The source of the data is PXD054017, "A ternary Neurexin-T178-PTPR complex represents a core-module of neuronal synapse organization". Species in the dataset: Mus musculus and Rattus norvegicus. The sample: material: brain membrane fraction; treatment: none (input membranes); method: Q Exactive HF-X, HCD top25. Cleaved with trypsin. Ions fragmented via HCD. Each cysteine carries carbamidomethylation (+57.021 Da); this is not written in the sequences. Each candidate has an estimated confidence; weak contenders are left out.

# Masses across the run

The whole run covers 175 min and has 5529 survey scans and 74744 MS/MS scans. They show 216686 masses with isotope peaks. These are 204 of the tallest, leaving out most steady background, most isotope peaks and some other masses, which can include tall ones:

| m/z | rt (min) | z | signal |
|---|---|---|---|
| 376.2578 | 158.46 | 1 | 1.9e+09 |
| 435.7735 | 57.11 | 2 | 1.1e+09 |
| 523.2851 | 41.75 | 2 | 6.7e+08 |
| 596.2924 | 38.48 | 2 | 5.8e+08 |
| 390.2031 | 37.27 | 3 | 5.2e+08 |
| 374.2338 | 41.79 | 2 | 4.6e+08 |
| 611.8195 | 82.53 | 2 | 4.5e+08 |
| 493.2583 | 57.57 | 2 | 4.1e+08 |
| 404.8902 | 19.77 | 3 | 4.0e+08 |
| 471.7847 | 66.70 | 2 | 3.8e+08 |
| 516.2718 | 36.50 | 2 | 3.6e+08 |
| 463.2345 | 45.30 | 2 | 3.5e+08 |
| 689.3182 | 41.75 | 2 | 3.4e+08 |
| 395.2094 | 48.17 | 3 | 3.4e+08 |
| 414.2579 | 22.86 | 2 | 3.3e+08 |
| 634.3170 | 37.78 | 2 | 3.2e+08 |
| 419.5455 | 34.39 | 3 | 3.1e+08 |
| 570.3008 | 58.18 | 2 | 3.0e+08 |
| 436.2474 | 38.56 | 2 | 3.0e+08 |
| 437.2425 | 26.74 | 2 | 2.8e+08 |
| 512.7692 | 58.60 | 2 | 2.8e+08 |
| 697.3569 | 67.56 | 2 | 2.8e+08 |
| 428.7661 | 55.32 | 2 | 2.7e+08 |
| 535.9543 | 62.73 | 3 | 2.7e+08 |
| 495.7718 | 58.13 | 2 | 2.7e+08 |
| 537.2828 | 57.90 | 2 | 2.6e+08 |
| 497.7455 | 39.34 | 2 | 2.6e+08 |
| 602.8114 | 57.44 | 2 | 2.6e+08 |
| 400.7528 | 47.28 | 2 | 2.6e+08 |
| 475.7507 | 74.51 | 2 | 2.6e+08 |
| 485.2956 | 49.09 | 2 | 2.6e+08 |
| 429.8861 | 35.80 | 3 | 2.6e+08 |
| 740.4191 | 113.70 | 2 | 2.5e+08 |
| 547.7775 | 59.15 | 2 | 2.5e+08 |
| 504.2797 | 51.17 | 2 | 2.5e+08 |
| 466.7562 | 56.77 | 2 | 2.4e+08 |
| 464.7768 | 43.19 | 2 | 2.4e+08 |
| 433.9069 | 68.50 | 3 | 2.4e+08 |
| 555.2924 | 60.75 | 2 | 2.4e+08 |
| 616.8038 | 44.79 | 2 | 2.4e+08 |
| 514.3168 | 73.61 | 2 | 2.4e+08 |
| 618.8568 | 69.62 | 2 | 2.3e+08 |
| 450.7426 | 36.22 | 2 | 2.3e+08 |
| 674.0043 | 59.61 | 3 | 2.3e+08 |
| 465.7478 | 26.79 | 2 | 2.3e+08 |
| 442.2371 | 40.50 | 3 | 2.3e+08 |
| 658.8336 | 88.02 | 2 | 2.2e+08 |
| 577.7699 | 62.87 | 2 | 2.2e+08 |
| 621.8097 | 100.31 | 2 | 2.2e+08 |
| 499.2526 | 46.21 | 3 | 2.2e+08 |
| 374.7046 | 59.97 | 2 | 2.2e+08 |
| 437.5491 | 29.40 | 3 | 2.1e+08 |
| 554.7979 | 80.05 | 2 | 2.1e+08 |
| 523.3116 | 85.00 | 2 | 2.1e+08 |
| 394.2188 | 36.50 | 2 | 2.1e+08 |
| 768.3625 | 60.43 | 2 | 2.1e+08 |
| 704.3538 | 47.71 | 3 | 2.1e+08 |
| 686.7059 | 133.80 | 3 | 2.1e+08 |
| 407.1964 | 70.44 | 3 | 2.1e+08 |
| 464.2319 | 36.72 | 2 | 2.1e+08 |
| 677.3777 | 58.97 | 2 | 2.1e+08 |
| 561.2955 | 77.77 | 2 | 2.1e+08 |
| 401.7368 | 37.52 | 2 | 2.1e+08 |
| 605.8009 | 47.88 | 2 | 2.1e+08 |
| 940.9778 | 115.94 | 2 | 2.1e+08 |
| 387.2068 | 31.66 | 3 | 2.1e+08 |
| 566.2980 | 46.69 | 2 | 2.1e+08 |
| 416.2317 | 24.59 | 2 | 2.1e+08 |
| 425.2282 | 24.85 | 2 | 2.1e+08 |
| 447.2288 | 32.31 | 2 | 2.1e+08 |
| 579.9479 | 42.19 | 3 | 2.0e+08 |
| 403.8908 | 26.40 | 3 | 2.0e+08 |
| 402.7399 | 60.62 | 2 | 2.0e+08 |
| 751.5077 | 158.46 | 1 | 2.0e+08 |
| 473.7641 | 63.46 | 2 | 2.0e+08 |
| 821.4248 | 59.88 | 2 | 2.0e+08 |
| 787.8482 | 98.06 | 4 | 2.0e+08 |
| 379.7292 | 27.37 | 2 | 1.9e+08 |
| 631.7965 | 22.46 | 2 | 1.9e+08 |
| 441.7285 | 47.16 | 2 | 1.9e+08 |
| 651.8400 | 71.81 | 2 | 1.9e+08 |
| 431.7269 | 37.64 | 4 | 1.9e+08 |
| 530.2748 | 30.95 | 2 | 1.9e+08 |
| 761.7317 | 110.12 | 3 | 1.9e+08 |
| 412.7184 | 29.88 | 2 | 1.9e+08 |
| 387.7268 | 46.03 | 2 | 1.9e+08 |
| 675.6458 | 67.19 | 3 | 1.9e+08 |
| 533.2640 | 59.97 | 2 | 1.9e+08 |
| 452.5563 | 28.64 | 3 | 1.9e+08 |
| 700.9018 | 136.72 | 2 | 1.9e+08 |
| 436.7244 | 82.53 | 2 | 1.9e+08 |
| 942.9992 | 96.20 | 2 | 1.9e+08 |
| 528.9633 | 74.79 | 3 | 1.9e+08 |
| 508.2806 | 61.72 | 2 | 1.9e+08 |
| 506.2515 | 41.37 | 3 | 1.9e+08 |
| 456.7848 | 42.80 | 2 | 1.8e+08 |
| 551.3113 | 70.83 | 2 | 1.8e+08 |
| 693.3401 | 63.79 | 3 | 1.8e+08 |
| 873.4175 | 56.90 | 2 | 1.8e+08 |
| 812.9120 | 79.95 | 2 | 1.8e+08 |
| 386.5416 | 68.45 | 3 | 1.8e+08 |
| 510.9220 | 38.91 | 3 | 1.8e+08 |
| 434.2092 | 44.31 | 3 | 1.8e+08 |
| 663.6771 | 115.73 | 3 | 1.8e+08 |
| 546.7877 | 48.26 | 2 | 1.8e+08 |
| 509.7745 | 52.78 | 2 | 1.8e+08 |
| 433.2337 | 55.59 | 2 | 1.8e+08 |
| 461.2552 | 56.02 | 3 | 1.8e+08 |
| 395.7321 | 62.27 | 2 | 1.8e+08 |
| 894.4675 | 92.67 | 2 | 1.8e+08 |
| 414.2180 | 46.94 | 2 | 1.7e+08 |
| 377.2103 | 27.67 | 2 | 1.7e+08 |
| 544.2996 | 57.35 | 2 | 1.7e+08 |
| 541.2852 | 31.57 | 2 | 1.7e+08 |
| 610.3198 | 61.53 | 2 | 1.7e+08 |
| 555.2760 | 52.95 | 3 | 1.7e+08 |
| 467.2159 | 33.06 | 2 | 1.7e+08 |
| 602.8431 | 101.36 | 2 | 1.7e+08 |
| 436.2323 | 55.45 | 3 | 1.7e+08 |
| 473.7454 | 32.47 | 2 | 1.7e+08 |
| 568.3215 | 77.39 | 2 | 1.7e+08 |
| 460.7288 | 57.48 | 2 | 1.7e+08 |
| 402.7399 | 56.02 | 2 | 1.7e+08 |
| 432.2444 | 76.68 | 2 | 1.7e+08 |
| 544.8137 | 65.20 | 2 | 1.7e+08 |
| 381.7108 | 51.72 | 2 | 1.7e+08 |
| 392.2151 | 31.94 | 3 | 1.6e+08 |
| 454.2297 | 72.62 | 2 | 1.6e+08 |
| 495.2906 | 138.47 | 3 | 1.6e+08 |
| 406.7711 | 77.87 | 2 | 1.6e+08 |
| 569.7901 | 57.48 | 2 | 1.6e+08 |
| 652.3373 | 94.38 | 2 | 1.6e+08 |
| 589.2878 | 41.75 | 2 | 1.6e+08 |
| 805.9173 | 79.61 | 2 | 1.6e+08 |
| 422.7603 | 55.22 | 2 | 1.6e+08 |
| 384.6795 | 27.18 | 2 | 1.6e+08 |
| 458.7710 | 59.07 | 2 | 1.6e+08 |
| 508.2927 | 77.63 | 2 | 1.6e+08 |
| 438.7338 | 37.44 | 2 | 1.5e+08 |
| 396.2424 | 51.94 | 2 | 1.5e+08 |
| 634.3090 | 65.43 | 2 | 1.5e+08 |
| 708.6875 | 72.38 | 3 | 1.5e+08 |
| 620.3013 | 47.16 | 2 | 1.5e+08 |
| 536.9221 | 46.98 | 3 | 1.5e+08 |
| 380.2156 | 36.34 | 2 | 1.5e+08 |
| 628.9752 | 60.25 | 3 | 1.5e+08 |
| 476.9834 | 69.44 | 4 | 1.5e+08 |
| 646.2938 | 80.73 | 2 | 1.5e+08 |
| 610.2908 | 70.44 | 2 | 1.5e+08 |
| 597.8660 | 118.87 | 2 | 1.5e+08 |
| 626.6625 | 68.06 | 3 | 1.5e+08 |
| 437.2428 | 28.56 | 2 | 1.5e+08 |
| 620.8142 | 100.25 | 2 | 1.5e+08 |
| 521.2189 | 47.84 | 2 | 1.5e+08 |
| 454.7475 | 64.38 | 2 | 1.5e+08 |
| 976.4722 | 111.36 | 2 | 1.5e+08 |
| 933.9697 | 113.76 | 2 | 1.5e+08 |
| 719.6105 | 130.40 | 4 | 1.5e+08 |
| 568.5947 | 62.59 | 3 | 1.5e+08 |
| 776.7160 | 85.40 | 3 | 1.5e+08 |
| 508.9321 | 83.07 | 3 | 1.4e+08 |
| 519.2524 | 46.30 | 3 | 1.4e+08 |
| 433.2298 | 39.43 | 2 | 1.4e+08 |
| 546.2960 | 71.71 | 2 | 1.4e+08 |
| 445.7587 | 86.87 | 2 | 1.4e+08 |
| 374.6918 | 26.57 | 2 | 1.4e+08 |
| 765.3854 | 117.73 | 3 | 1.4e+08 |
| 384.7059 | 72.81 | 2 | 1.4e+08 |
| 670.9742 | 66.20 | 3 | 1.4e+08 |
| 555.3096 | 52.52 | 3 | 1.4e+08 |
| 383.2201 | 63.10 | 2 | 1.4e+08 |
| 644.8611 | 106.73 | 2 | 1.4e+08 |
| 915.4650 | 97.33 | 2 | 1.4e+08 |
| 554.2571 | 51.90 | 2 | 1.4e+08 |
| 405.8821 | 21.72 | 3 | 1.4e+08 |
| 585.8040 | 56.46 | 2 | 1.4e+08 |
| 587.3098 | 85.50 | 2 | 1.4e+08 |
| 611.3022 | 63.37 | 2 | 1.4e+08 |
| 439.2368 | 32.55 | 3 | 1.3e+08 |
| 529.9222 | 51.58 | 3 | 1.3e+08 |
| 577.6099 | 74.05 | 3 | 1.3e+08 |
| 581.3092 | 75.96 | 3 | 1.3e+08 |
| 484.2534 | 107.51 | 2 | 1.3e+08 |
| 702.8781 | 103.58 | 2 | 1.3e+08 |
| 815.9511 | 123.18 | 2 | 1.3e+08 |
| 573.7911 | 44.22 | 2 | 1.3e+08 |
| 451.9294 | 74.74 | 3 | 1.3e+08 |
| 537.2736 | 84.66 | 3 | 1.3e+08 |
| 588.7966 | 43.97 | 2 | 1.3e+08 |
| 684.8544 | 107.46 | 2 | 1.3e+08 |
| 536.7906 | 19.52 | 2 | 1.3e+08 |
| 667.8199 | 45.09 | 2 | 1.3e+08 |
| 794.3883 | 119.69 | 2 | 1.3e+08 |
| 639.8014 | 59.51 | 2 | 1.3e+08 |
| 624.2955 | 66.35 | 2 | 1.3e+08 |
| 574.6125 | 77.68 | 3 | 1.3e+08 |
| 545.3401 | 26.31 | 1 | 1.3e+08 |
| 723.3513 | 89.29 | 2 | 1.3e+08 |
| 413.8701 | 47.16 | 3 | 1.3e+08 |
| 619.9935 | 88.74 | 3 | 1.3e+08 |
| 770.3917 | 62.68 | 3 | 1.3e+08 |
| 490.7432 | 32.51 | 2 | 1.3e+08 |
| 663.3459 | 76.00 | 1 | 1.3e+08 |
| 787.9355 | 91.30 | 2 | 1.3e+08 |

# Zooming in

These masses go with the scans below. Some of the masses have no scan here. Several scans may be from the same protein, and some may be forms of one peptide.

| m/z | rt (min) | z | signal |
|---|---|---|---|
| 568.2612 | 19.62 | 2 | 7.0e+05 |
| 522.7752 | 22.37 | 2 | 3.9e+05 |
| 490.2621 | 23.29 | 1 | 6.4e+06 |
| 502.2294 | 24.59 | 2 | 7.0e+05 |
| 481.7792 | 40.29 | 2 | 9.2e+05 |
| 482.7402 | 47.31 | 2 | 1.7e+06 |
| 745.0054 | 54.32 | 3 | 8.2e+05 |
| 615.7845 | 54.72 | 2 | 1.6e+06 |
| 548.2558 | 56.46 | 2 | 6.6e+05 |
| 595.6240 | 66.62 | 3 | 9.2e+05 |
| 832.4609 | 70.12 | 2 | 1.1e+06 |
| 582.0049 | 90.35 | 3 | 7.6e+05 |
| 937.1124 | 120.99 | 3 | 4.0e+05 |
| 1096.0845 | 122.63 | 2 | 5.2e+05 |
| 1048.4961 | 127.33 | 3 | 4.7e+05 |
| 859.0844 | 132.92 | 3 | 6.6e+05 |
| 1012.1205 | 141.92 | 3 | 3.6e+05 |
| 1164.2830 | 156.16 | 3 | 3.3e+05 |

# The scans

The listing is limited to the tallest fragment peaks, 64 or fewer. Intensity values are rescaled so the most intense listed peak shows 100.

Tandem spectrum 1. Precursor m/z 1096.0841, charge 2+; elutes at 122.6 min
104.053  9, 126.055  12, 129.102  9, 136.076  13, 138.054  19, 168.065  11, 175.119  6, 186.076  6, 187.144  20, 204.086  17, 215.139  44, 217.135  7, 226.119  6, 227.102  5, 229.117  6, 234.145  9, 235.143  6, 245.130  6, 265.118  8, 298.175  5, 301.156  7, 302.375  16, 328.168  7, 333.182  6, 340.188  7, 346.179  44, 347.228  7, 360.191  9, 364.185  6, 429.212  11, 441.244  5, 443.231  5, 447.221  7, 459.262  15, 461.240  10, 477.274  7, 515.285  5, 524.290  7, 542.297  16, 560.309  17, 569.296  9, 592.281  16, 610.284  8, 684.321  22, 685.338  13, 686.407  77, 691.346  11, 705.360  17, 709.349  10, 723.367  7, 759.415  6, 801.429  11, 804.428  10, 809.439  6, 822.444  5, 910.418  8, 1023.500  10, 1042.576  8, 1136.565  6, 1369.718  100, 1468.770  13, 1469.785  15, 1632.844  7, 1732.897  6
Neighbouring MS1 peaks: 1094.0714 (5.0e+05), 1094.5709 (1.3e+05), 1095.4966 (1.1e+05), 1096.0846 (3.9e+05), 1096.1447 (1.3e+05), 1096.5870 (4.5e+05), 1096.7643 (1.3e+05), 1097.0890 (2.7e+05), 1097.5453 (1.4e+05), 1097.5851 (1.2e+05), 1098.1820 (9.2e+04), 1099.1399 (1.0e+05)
Fragment annotation: 104.053 imm M, 129.102 y1-H2O, 136.076 imm Y, 187.144 a2, 215.139 b2, 217.135 int(LM-CO), 227.102 int(PE), 234.145 y2, 245.130 int(LM), 265.118 int(TY), 298.175 int(VPT), 328.168 b3-H2O, 340.188 int(PEI), 346.179 b3, 347.228 y3, 360.191 int(YVP), 364.185 int(TYV), 459.262 b4, 461.240 int(TYVP), 477.274 int(ITYV), 542.297 b5-H2O, 560.309 b5, 569.296 int(PTEIQ), 684.321 int(PTEIQD), 686.407 y6, 705.360 b6-H2O, 723.367 b6, 801.429 y7, 804.428 b7-H2O, 822.444 b7, 1042.576 y9, 1369.718 y12, 1732.897 y15
What it could be: {"TLMITYVPTEIQDPEIISK": 0.99}

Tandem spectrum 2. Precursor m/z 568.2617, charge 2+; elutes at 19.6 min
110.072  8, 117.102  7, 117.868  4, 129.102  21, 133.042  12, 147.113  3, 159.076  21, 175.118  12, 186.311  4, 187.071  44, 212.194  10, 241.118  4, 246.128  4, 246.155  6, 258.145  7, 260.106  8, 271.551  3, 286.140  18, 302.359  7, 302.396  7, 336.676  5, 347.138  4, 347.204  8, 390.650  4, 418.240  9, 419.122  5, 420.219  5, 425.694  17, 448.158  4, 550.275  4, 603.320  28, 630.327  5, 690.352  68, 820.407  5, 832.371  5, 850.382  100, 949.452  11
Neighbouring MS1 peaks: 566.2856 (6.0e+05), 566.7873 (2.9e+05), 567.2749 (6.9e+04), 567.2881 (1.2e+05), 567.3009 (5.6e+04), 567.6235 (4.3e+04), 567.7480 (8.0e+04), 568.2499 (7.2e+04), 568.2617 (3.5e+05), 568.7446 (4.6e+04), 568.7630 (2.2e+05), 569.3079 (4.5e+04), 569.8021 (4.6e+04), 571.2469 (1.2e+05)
Fragment annotation: 133.042 imm C(cam), 159.076 a2, 175.118 y1, 187.071 b2, 246.155 y2, 258.145 a3, 260.106 int(VC), 286.140 b3, 336.676 y7-H2O²⁺, 347.138 int(VCS), 347.204 y3, 418.240 y4, 425.694 y8²⁺, 603.320 y6, 690.352 y7, 832.371 y8-H2O, 850.382 y8, 949.452 y9
What it could be: {"DAVCSGQATAR": 0.99}

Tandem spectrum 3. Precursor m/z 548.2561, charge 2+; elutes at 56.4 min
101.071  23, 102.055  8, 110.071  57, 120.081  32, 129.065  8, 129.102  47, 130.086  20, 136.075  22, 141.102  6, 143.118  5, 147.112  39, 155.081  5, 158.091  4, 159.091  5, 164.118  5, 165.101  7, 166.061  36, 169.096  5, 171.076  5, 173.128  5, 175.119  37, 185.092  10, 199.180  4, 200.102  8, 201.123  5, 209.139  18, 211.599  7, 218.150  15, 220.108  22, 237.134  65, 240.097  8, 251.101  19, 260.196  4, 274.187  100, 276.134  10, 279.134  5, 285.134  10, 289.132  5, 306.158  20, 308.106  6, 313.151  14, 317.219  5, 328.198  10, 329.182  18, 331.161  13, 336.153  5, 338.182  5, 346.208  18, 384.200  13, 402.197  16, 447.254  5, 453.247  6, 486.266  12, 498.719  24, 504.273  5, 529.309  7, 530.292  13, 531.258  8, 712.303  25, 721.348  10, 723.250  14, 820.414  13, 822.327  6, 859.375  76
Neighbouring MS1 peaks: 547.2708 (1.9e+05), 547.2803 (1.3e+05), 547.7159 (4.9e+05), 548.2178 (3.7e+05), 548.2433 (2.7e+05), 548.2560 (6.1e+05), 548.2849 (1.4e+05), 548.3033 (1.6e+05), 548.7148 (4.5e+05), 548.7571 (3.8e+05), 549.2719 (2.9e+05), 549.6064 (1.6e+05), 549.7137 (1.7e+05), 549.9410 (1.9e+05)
Fragment annotation: 110.071 imm H, 120.081 imm F, 136.075 imm Y, 158.091 y1-NH3, 175.119 y1, 209.139 a2, 237.134 b2, 274.187 y2, 285.134 int(HF), 308.106 int(FC), 384.200 b3, 498.719 y7²⁺, 712.303 y5, 822.327 b6, 859.375 y6
What it could be: {"VHFCYDVR": 0.99}

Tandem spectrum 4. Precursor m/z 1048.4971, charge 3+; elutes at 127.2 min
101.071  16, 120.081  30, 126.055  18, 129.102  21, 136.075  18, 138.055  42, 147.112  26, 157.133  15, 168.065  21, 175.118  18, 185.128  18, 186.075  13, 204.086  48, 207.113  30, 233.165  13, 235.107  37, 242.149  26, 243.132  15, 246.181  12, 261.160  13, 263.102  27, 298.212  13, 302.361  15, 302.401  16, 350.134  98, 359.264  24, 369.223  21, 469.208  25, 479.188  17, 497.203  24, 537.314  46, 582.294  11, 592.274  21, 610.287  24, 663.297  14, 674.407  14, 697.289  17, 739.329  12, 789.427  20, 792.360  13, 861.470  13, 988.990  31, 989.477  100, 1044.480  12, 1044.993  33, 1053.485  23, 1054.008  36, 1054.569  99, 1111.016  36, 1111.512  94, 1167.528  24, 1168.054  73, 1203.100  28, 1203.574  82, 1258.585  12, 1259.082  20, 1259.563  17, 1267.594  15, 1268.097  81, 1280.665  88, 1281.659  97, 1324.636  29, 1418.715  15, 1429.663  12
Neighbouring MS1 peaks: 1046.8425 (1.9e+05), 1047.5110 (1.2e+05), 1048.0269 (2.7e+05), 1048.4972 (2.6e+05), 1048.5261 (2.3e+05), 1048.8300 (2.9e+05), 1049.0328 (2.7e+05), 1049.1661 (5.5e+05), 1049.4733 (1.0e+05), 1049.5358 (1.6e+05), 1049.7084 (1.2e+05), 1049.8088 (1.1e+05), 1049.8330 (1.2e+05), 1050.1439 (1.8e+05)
Fragment annotation: 120.081 imm F, 157.133 int(AL-CO), 175.118 y1, 185.128 int(AL), 207.113 a2, 233.165 int(FL-CO), 235.107 b2, 243.132 int(LE), 261.160 int(FL), 263.102 int(FD), 350.134 b3, 369.223 y3, 469.208 a4, 479.188 b4-H2O, 497.203 b4, 537.314 y5, 582.294 a5, 592.274 b5-H2O, 610.287 b5, 697.289 int(PTMETH), 739.329 b6, 792.360 b7-H2O, 988.990 y18²⁺, 1044.993 y19-NH3²⁺, 1053.485 y19²⁺, 1054.569 y10, 1111.016 y20²⁺, 1111.512 y20²⁺ 13C, 1167.528 b10, 1258.585 y23-H2O²⁺, 1259.082 y23-NH3²⁺, 1267.594 y23²⁺, 1280.665 y12, 1281.659 y12 13C
What it could be: {"SFDFLEALDEPTMETHPEPPPPEPAPPR": 0.90}

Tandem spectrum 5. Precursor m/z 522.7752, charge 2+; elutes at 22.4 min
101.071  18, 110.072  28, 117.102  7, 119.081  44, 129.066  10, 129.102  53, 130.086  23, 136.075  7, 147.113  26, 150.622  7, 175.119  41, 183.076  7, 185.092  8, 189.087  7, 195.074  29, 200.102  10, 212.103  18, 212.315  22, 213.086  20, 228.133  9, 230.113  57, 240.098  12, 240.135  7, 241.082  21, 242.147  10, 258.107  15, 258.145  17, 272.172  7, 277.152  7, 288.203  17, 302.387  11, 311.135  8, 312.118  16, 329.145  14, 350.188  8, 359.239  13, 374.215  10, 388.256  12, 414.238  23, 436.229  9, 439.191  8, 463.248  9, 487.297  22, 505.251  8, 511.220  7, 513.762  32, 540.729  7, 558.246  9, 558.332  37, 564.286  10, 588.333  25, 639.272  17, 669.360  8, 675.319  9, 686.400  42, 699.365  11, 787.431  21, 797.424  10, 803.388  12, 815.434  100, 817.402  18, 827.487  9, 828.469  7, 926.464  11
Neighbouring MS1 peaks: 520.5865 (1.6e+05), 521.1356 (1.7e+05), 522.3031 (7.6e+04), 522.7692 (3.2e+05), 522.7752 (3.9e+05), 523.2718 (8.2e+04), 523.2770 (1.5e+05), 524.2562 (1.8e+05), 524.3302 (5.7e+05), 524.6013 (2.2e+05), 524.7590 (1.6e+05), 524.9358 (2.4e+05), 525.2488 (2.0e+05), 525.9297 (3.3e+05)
Fragment annotation: 101.071 imm Q, 175.119 y1, 212.103 b2-H2O, 213.086 b2-NH3, 230.113 b2, 288.203 y2, 311.135 int(EQA-H2O), 329.145 int(EQA), 359.239 y3, 463.248 y8-H2O²⁺, 487.297 y4, 513.762 parent-H2O²⁺, 558.246 b5, 558.332 y5, 669.360 y6-NH3, 686.400 y6, 797.424 y7-H2O, 815.434 y7, 926.464 y8-NH3
What it could be: {"TQEQAQALR": 0.99}

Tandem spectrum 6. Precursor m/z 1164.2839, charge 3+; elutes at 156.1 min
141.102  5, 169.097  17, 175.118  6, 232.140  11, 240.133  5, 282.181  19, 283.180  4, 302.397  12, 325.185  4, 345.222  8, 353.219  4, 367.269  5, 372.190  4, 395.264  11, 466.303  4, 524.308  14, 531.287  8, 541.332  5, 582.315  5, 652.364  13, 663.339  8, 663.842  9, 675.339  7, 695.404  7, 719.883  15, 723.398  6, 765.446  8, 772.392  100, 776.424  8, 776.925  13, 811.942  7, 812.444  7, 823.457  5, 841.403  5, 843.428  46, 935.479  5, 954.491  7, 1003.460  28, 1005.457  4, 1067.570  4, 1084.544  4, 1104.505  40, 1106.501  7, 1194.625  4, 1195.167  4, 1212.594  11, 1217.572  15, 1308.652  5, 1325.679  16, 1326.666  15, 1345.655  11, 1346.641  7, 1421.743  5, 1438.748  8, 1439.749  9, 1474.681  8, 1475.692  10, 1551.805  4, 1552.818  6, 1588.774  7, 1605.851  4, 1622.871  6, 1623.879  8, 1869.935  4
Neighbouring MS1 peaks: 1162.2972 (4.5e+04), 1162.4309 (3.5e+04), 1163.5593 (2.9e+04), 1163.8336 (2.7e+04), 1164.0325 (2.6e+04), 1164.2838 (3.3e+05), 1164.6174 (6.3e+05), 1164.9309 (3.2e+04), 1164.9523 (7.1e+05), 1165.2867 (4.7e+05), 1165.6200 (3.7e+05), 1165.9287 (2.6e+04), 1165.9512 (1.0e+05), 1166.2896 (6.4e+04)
Fragment annotation: 141.102 int(AP-CO), 169.097 int(AP), 175.118 y1, 232.140 y2, 240.133 b3-H2O, 282.181 int(LAP), 283.180 int(LAP) 13C, 325.185 int(NPL), 345.222 y3, 353.219 int(LAPA), 372.190 b4, 395.264 int(LLAP), 524.308 int(PALLE), 531.287 y5, 582.315 b6, 652.364 int(PALLEQ), 675.339 y7, 695.404 b7, 772.392 y8, 823.457 b8, 843.428 y9, 954.491 b9, 1003.460 y10, 1104.505 y11, 1212.594 b11, 1217.572 y12, 1308.652 b12-NH3, 1325.679 b12, 1326.666 b12 13C, 1345.655 y13, 1346.641 y13 13C, 1421.743 b13-NH3, 1438.748 b13, 1439.749 b13 13C, 1474.681 y14, 1475.692 y14 13C, 1551.805 b14, 1552.818 b14 13C, 1605.851 b15-NH3, 1622.871 b15, 1623.879 b15 13C
What it could be: {"LGSNPLLQMEELLLAPALLEQLTCAPGSGELGR": 0.99}

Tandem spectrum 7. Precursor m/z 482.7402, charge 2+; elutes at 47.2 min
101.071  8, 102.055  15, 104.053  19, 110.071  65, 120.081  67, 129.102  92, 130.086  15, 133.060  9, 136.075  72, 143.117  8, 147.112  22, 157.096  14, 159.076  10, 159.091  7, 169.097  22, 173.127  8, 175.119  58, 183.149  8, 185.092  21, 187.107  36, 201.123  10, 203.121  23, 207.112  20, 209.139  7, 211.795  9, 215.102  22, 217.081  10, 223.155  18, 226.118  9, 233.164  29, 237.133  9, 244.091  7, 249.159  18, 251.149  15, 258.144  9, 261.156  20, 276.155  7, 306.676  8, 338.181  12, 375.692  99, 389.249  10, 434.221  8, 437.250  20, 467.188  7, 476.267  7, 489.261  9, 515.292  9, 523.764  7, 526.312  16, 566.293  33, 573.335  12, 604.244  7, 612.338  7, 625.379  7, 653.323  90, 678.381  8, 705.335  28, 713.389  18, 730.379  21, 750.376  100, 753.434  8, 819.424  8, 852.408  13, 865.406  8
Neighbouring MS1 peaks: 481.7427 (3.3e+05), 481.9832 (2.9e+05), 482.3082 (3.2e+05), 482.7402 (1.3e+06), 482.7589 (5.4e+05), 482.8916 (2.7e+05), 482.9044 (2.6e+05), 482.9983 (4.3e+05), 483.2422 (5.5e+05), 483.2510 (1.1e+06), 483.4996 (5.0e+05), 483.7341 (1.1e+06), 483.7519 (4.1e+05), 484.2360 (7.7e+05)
Fragment annotation: 102.055 imm E, 136.075 imm Y, 175.119 y1, 187.107 a2, 215.102 b2, 338.181 y2, 375.692 y6²⁺, 437.250 y3, 566.293 y4, 653.323 y5, 750.376 y6, 865.406 y7
What it could be: {"VDPSEVYR": 0.99}

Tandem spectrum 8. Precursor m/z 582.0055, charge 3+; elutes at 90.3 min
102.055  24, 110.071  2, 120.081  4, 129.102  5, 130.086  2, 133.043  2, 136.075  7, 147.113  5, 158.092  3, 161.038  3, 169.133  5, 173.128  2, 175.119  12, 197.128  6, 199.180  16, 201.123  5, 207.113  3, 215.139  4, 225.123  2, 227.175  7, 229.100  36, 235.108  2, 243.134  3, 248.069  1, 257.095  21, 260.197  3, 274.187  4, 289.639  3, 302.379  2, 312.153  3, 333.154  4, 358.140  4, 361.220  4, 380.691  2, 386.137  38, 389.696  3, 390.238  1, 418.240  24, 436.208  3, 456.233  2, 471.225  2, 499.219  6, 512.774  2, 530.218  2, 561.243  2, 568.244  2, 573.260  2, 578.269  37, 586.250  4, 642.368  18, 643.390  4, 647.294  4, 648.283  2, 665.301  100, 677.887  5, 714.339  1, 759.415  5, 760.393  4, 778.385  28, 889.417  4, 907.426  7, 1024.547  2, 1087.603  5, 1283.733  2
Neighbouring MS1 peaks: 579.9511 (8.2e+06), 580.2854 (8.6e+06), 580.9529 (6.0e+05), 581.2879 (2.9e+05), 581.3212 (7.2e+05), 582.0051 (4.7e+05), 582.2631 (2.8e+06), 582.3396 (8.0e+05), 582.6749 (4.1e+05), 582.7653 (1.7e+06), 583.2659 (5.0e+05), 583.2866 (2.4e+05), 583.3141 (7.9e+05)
Fragment annotation: 102.055 imm E, 129.102 y1-H2O, 130.086 y1-NH3, 136.075 imm Y, 147.113 y1, 199.180 a2, 227.175 b2, 260.197 y2, 390.238 b3, 642.368 y12²⁺, 677.887 y13²⁺, 759.415 y14²⁺, 1087.603 y10, 1283.733 y12
What it could be: {"ILYAPVGSEADRVILK": 0.90}

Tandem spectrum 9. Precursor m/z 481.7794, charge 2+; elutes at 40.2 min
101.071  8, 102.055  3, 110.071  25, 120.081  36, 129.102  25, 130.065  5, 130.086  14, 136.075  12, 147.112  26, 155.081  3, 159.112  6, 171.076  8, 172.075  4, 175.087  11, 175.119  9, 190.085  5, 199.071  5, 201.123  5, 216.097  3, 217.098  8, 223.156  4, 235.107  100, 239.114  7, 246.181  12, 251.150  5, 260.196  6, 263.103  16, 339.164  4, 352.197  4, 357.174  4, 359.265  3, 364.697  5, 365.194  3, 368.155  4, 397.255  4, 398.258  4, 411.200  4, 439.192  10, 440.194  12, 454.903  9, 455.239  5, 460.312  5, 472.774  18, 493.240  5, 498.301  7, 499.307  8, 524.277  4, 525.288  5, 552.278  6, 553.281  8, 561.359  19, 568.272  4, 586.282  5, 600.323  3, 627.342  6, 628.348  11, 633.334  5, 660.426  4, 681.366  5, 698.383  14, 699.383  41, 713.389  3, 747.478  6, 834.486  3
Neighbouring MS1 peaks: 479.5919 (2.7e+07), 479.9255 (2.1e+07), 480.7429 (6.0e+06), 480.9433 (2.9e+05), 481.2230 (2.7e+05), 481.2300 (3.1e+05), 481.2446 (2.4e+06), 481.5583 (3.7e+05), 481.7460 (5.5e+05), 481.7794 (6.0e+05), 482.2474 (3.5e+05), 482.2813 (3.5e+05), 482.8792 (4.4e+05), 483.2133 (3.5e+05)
Fragment annotation: 101.071 a1, 129.102 y1-H2O, 130.086 y1-NH3, 147.112 y1, 199.071 b2-NH3, 216.097 b2, 246.181 y2, 359.265 y3, 460.312 y4, 472.774 parent-H2O²⁺, 561.359 y5, 586.282 b6-H2O, 660.426 y6, 834.486 y8
What it could be: {"QSSVTTIVK": 0.99}

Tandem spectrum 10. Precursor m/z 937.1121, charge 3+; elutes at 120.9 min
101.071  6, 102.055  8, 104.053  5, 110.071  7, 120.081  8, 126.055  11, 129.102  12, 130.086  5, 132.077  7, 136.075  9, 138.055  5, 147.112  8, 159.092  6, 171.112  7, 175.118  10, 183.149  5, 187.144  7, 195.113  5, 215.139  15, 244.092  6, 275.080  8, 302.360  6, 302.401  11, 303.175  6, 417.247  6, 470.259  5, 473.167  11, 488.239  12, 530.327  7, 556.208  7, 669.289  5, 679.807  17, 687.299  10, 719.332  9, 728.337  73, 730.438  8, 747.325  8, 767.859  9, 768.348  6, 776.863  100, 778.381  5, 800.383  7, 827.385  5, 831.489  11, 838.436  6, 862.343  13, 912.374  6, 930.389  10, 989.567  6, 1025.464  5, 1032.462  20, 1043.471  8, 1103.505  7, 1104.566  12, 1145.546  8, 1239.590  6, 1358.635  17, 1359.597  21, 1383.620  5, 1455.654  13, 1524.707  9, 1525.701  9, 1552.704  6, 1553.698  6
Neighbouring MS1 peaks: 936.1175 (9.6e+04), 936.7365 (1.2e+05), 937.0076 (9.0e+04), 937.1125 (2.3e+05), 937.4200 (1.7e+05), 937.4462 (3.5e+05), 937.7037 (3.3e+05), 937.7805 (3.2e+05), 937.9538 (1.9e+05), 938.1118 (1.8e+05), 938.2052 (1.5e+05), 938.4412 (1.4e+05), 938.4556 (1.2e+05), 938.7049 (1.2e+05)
Fragment annotation: 102.055 imm E, 104.053 imm M, 171.112 int(GL), 175.118 y1, 187.144 int(TL-CO), 195.113 int(PP), 215.139 int(TL), 244.092 b3, 303.175 y3, 473.167 int(EPDM), 679.807 y14²⁺, 687.299 int(PDMETL), 719.332 y15-H2O²⁺, 728.337 y15²⁺, 747.325 y7, 767.859 y16-H2O²⁺, 768.348 y16-NH3²⁺, 776.863 y16²⁺, 827.385 y17²⁺, 862.343 y8, 912.374 b9-H2O, 930.389 b9, 1025.464 b10-H2O, 1032.462 y10, 1043.471 b10, 1103.505 y11, 1239.590 b12-H2O, 1358.635 y14, 1455.654 y15, 1552.704 y16, 1553.698 y16 13C
What it could be: {"GGEPDMETLILTPPPGTAGLDEEGEAGR": 0.99}

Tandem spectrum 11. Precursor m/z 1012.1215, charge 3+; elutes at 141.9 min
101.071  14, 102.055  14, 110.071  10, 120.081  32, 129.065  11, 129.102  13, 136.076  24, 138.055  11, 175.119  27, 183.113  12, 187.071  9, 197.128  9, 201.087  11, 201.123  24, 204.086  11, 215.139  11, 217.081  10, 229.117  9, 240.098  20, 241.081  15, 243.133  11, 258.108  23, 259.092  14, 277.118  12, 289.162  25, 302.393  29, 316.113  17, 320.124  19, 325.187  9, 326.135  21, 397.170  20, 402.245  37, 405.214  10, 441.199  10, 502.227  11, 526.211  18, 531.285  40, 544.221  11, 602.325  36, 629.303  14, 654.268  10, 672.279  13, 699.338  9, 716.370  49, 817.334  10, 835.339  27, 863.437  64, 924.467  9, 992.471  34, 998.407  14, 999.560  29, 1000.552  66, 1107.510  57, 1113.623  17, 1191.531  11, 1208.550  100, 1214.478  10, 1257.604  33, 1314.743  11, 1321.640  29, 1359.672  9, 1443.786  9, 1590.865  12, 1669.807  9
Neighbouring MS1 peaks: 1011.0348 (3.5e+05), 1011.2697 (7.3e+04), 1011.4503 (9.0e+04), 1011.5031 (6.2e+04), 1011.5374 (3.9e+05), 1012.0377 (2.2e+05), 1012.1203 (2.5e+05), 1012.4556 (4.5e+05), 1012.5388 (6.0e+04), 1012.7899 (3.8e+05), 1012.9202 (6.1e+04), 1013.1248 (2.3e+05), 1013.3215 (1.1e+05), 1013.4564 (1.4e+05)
Fragment annotation: 101.071 imm Q, 102.055 a1, 120.081 imm F, 136.076 imm Y, 175.119 y1, 187.071 int(DA), 197.128 int(LT-H2O), 201.087 int(AE), 201.123 a2, 215.139 int(LT), 217.081 int(SE), 229.117 b2, 240.098 int(EQ-H2O), 241.081 int(EE-H2O), 243.133 int(EL), 258.108 int(EQ), 259.092 int(EE), 277.118 int(EF), 289.162 y2, 316.113 int(DAE), 326.135 b3-H2O, 397.170 b4-H2O, 402.245 y3, 526.211 b5-H2O, 531.285 y4, 544.221 b5, 602.325 y5, 654.268 b6-H2O, 672.279 b6, 699.338 y6-NH3, 716.370 y6, 817.334 b7-H2O, 835.339 b7, 863.437 y7, 992.471 y8, 998.407 b8, 1107.510 y9, 1191.531 y10-NH3, 1208.550 y10, 1214.478 b10, 1321.640 y11
What it could be: {"EVDAEQYYSELEEQLTDEFNAELNR": 0.99}

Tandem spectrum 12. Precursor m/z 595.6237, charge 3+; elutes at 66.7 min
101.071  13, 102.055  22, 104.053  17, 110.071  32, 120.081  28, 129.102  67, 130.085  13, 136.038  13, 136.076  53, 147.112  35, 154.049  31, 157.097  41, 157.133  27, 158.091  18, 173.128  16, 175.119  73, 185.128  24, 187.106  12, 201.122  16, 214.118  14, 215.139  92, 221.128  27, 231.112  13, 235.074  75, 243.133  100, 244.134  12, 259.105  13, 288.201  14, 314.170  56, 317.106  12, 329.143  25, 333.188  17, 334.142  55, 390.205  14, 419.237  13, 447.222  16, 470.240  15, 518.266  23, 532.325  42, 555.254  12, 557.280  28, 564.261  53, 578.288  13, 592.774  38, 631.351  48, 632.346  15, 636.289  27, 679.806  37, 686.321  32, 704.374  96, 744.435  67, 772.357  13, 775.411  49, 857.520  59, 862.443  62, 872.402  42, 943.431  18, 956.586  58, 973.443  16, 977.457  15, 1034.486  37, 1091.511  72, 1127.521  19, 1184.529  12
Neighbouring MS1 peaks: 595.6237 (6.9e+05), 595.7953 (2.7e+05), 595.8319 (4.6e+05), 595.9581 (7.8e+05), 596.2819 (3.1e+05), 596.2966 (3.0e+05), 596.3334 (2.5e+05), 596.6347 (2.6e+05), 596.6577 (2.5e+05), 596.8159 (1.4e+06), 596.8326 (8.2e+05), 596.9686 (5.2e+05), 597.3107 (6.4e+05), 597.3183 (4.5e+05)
Fragment annotation: 102.055 imm E, 110.071 imm H, 158.091 y1-NH3, 175.119 y1, 215.139 a2, 243.133 b2, 244.134 b2 13C, 314.170 b3, 329.143 int(SSGP), 333.188 y3, 470.240 y4, 555.254 y10-H2O²⁺, 557.280 y5, 564.261 y10²⁺, 592.774 y11²⁺, 636.289 y12²⁺, 679.806 y13²⁺, 686.321 y6, 872.402 y7, 973.443 y8, 1127.521 y10, 1184.529 y11
What it could be: {"LEALSSGPGTWESHSAR": 0.99}

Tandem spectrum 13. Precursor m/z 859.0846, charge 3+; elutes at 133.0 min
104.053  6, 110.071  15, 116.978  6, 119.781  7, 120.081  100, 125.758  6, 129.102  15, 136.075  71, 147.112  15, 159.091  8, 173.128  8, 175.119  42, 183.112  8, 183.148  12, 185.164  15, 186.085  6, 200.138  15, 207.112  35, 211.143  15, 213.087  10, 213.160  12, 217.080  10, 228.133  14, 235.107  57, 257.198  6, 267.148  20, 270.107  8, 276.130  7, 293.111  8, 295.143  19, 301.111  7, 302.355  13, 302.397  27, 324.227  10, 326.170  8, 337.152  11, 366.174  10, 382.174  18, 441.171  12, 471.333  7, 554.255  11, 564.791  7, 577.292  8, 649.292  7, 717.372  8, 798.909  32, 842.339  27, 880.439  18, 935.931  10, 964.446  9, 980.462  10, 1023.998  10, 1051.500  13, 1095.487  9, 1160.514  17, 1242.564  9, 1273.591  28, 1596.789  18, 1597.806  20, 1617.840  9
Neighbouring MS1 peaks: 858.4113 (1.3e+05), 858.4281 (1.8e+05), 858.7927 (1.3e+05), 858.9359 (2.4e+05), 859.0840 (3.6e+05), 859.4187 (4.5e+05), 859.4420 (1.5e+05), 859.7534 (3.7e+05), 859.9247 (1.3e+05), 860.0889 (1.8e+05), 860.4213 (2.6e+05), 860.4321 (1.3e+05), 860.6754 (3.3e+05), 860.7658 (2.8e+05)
Fragment annotation: no assignments
What it could be: no peptide assigned

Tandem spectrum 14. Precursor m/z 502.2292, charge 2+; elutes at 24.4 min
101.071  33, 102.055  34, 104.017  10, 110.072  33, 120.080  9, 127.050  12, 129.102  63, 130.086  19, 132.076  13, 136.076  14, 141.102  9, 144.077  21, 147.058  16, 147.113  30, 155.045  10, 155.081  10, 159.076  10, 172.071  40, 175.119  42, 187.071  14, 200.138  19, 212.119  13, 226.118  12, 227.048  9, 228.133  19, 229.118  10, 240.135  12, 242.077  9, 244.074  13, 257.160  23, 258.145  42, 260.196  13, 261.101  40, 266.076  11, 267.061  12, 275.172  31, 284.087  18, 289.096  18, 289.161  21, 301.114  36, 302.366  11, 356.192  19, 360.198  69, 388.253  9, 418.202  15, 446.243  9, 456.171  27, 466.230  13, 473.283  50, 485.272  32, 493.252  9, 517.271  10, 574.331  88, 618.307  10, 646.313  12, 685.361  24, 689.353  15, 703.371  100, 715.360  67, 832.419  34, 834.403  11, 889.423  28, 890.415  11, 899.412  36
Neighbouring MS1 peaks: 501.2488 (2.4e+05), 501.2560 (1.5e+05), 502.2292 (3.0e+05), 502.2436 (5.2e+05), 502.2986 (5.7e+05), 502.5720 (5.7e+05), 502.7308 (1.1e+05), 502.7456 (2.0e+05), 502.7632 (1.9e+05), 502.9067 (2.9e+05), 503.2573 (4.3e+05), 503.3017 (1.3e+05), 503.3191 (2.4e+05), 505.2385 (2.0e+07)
Fragment annotation: no assignments
What it could be: unidentified

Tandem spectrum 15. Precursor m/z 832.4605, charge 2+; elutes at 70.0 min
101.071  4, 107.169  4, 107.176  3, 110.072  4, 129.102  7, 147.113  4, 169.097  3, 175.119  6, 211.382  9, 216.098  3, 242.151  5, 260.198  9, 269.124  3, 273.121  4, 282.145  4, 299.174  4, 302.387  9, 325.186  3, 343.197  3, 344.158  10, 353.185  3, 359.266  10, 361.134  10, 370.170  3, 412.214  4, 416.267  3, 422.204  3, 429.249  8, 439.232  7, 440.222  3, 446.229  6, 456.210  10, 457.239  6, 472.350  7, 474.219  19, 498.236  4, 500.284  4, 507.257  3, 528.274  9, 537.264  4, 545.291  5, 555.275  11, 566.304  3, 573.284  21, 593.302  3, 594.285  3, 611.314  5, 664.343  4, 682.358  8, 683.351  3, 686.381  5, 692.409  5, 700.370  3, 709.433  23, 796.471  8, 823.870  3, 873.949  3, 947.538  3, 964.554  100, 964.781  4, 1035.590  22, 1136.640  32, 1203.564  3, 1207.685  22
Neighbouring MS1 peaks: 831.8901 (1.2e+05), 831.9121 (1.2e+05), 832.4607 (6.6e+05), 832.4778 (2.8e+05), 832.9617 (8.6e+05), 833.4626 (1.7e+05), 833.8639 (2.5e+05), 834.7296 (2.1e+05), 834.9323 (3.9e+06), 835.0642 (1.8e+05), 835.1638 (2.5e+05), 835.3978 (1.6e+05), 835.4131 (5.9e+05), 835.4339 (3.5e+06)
Fragment annotation: 101.071 imm Q, 169.097 int(AP), 175.119 y1, 216.098 int(SQ), 242.151 int(LQ), 269.124 b3-H2O, 273.121 int(SQG), 282.145 int(SPP), 299.174 int(QGL), 343.197 int(GLAT), 344.158 b4, 353.185 int(PASP), 416.267 y3, 429.249 a5, 439.232 b5-H2O, 440.222 b5-NH3, 457.239 b5, 500.284 a6, 528.274 b6, 611.314 b7-H2O, 682.358 b8-H2O, 683.351 b8-NH3, 692.409 y6-NH3, 700.370 b8, 709.433 y6, 796.471 y7, 947.538 y9-NH3, 964.554 y9, 1035.590 y10, 1136.640 y11, 1207.685 y12
What it could be: {"ASQGLATAPASPPVLQR": 0.99}

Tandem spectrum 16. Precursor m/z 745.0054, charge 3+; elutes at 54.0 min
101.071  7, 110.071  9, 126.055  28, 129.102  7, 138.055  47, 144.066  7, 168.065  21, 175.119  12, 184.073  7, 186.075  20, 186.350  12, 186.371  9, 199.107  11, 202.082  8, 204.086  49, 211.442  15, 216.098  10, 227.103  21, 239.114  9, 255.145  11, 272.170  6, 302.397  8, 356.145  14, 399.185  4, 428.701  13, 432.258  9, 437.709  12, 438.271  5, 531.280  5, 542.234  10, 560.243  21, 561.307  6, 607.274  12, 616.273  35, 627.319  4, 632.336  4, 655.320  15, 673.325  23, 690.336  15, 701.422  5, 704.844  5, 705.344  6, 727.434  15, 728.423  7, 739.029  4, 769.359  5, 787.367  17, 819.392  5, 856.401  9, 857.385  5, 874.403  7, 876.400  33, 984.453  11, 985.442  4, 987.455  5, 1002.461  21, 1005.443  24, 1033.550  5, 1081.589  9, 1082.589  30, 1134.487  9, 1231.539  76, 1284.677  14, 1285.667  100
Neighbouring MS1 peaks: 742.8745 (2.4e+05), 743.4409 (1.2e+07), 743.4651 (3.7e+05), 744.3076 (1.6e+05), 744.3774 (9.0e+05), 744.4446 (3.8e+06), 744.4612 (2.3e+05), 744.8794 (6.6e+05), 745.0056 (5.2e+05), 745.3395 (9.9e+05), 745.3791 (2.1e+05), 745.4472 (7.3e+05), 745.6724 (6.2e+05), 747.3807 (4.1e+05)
Fragment annotation: 101.071 imm Q, 110.071 imm H, 175.119 y1, 184.073 int(NS-H2O), 199.107 int(PE-CO), 202.082 int(NS), 216.098 int(SQ), 227.103 int(PE), 239.114 b2, 356.145 int(PEE), 428.701 b8-H2O²⁺, 432.258 y4, 437.709 b8²⁺, 542.234 b5-H2O, 560.243 b5, 561.307 y5, 607.274 y11-H2O²⁺, 616.273 y11²⁺, 655.320 b6-H2O, 673.325 b6, 690.336 y6, 769.359 b7-H2O, 787.367 b7, 819.392 y7, 856.401 b8-H2O, 857.385 b8-NH3, 874.403 b8, 876.400 y8, 984.453 b9-H2O, 985.442 b9-NH3, 987.455 y9-H2O, 1002.461 b9, 1005.443 y9, 1134.487 y10, 1231.539 y11
What it could be: {"HTYGTINSQPEEGEEESGLR": 0.99}

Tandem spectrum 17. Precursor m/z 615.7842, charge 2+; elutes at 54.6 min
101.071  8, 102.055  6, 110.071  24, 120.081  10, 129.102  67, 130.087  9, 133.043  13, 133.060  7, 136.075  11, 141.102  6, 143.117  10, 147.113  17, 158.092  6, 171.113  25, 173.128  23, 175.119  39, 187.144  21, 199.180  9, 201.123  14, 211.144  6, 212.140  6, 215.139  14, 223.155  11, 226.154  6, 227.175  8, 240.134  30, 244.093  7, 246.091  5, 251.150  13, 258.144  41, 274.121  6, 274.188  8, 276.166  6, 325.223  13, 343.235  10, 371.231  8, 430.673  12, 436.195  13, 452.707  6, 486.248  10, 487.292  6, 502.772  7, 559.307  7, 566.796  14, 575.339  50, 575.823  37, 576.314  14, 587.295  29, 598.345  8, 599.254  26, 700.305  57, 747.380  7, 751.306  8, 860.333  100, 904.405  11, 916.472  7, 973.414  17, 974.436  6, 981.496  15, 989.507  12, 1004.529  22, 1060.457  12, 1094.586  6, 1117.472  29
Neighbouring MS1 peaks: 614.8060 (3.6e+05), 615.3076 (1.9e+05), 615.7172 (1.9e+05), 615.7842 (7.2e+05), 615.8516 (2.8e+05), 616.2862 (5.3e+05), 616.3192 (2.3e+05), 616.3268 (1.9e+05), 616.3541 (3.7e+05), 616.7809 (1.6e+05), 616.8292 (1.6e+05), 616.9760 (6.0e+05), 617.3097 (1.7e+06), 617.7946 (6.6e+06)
Fragment annotation: 133.043 imm C(cam), 136.075 imm Y, 143.117 a2, 158.092 y1-NH3, 171.113 b2, 173.128 int(SL-CO), 175.119 y1, 201.123 int(SL), 240.134 b3-H2O, 258.144 b3, 274.121 int(LC), 276.166 y2, 343.235 a4, 371.231 b4, 430.673 y6²⁺, 436.195 y3, 599.254 y4, 700.305 y5, 860.333 y6, 973.414 y7, 1060.457 y8, 1117.472 y9
What it could be: {"LGSLCTYCTR": 0.99}

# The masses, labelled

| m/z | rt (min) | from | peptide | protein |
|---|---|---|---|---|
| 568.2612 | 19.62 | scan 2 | DAVCSGQATAR | Abca2 |
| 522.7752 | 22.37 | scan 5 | TQEQAQALR | Npr2 |
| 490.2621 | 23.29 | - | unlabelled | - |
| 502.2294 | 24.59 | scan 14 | unlabelled | - |
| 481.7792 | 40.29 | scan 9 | QSSVTTIVK | Tmem63c |
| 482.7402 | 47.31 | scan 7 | VDPSEVYR | Abca2 |
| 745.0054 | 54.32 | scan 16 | HTYGTINSQPEEGEEESGLR | Tmem63c |
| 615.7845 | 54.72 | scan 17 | LGSLCTYCTR | Tmem63c |
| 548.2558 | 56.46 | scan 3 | VHFCYDVR | Tmem63c |
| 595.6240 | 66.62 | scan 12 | LEALSSGPGTWESHSAR | Abca2 |
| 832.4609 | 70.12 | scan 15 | ASQGLATAPASPPVLQR | Ajm1 |
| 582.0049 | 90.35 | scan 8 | ILYAPVGSEADRVILK | Abca2 |
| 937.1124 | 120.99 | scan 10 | GGEPDMETLILTPPPGTAGLDEEGEAGR | Ajm1 |
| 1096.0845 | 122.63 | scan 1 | TLMITYVPTEIQDPEIISK | Tmem63c |
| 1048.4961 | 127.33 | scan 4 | SFDFLEALDEPTMETHPEPPPPEPAPPR | Ajm1 |
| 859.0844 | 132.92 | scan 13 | unlabelled | - |
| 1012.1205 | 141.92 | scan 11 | EVDAEQYYSELEEQLTDEFNAELNR | Tmem63c |
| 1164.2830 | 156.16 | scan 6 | LGSNPLLQMEELLLAPALLEQLTCAPGSGELGR | Abca2 |

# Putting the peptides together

- Scans 1, 3, 9, 11, 16 and 17: 6 peptides of Osmosensitive cation channel TMEM63C (Tmem63c, Q8CBX0). These scans cover residues 219-237, 251-258, 308-332, 369-377, 562-571 and 761-780 of its 802 residues.
- Scans 2, 6, 7, 8 and 12: 5 peptides of ATP-binding cassette sub-family A member 2 (Abca2, P41234). These scans cover residues 127-143, 184-191, 216-248, 265-275 and 459-474 of its 2434 residues.
- Scans 4, 10 and 15: 3 peptides of Apical junction component 1 homolog (Ajm1, A2AJA9). These scans cover residues 52-79, 99-115 and 863-890 of its 974 residues.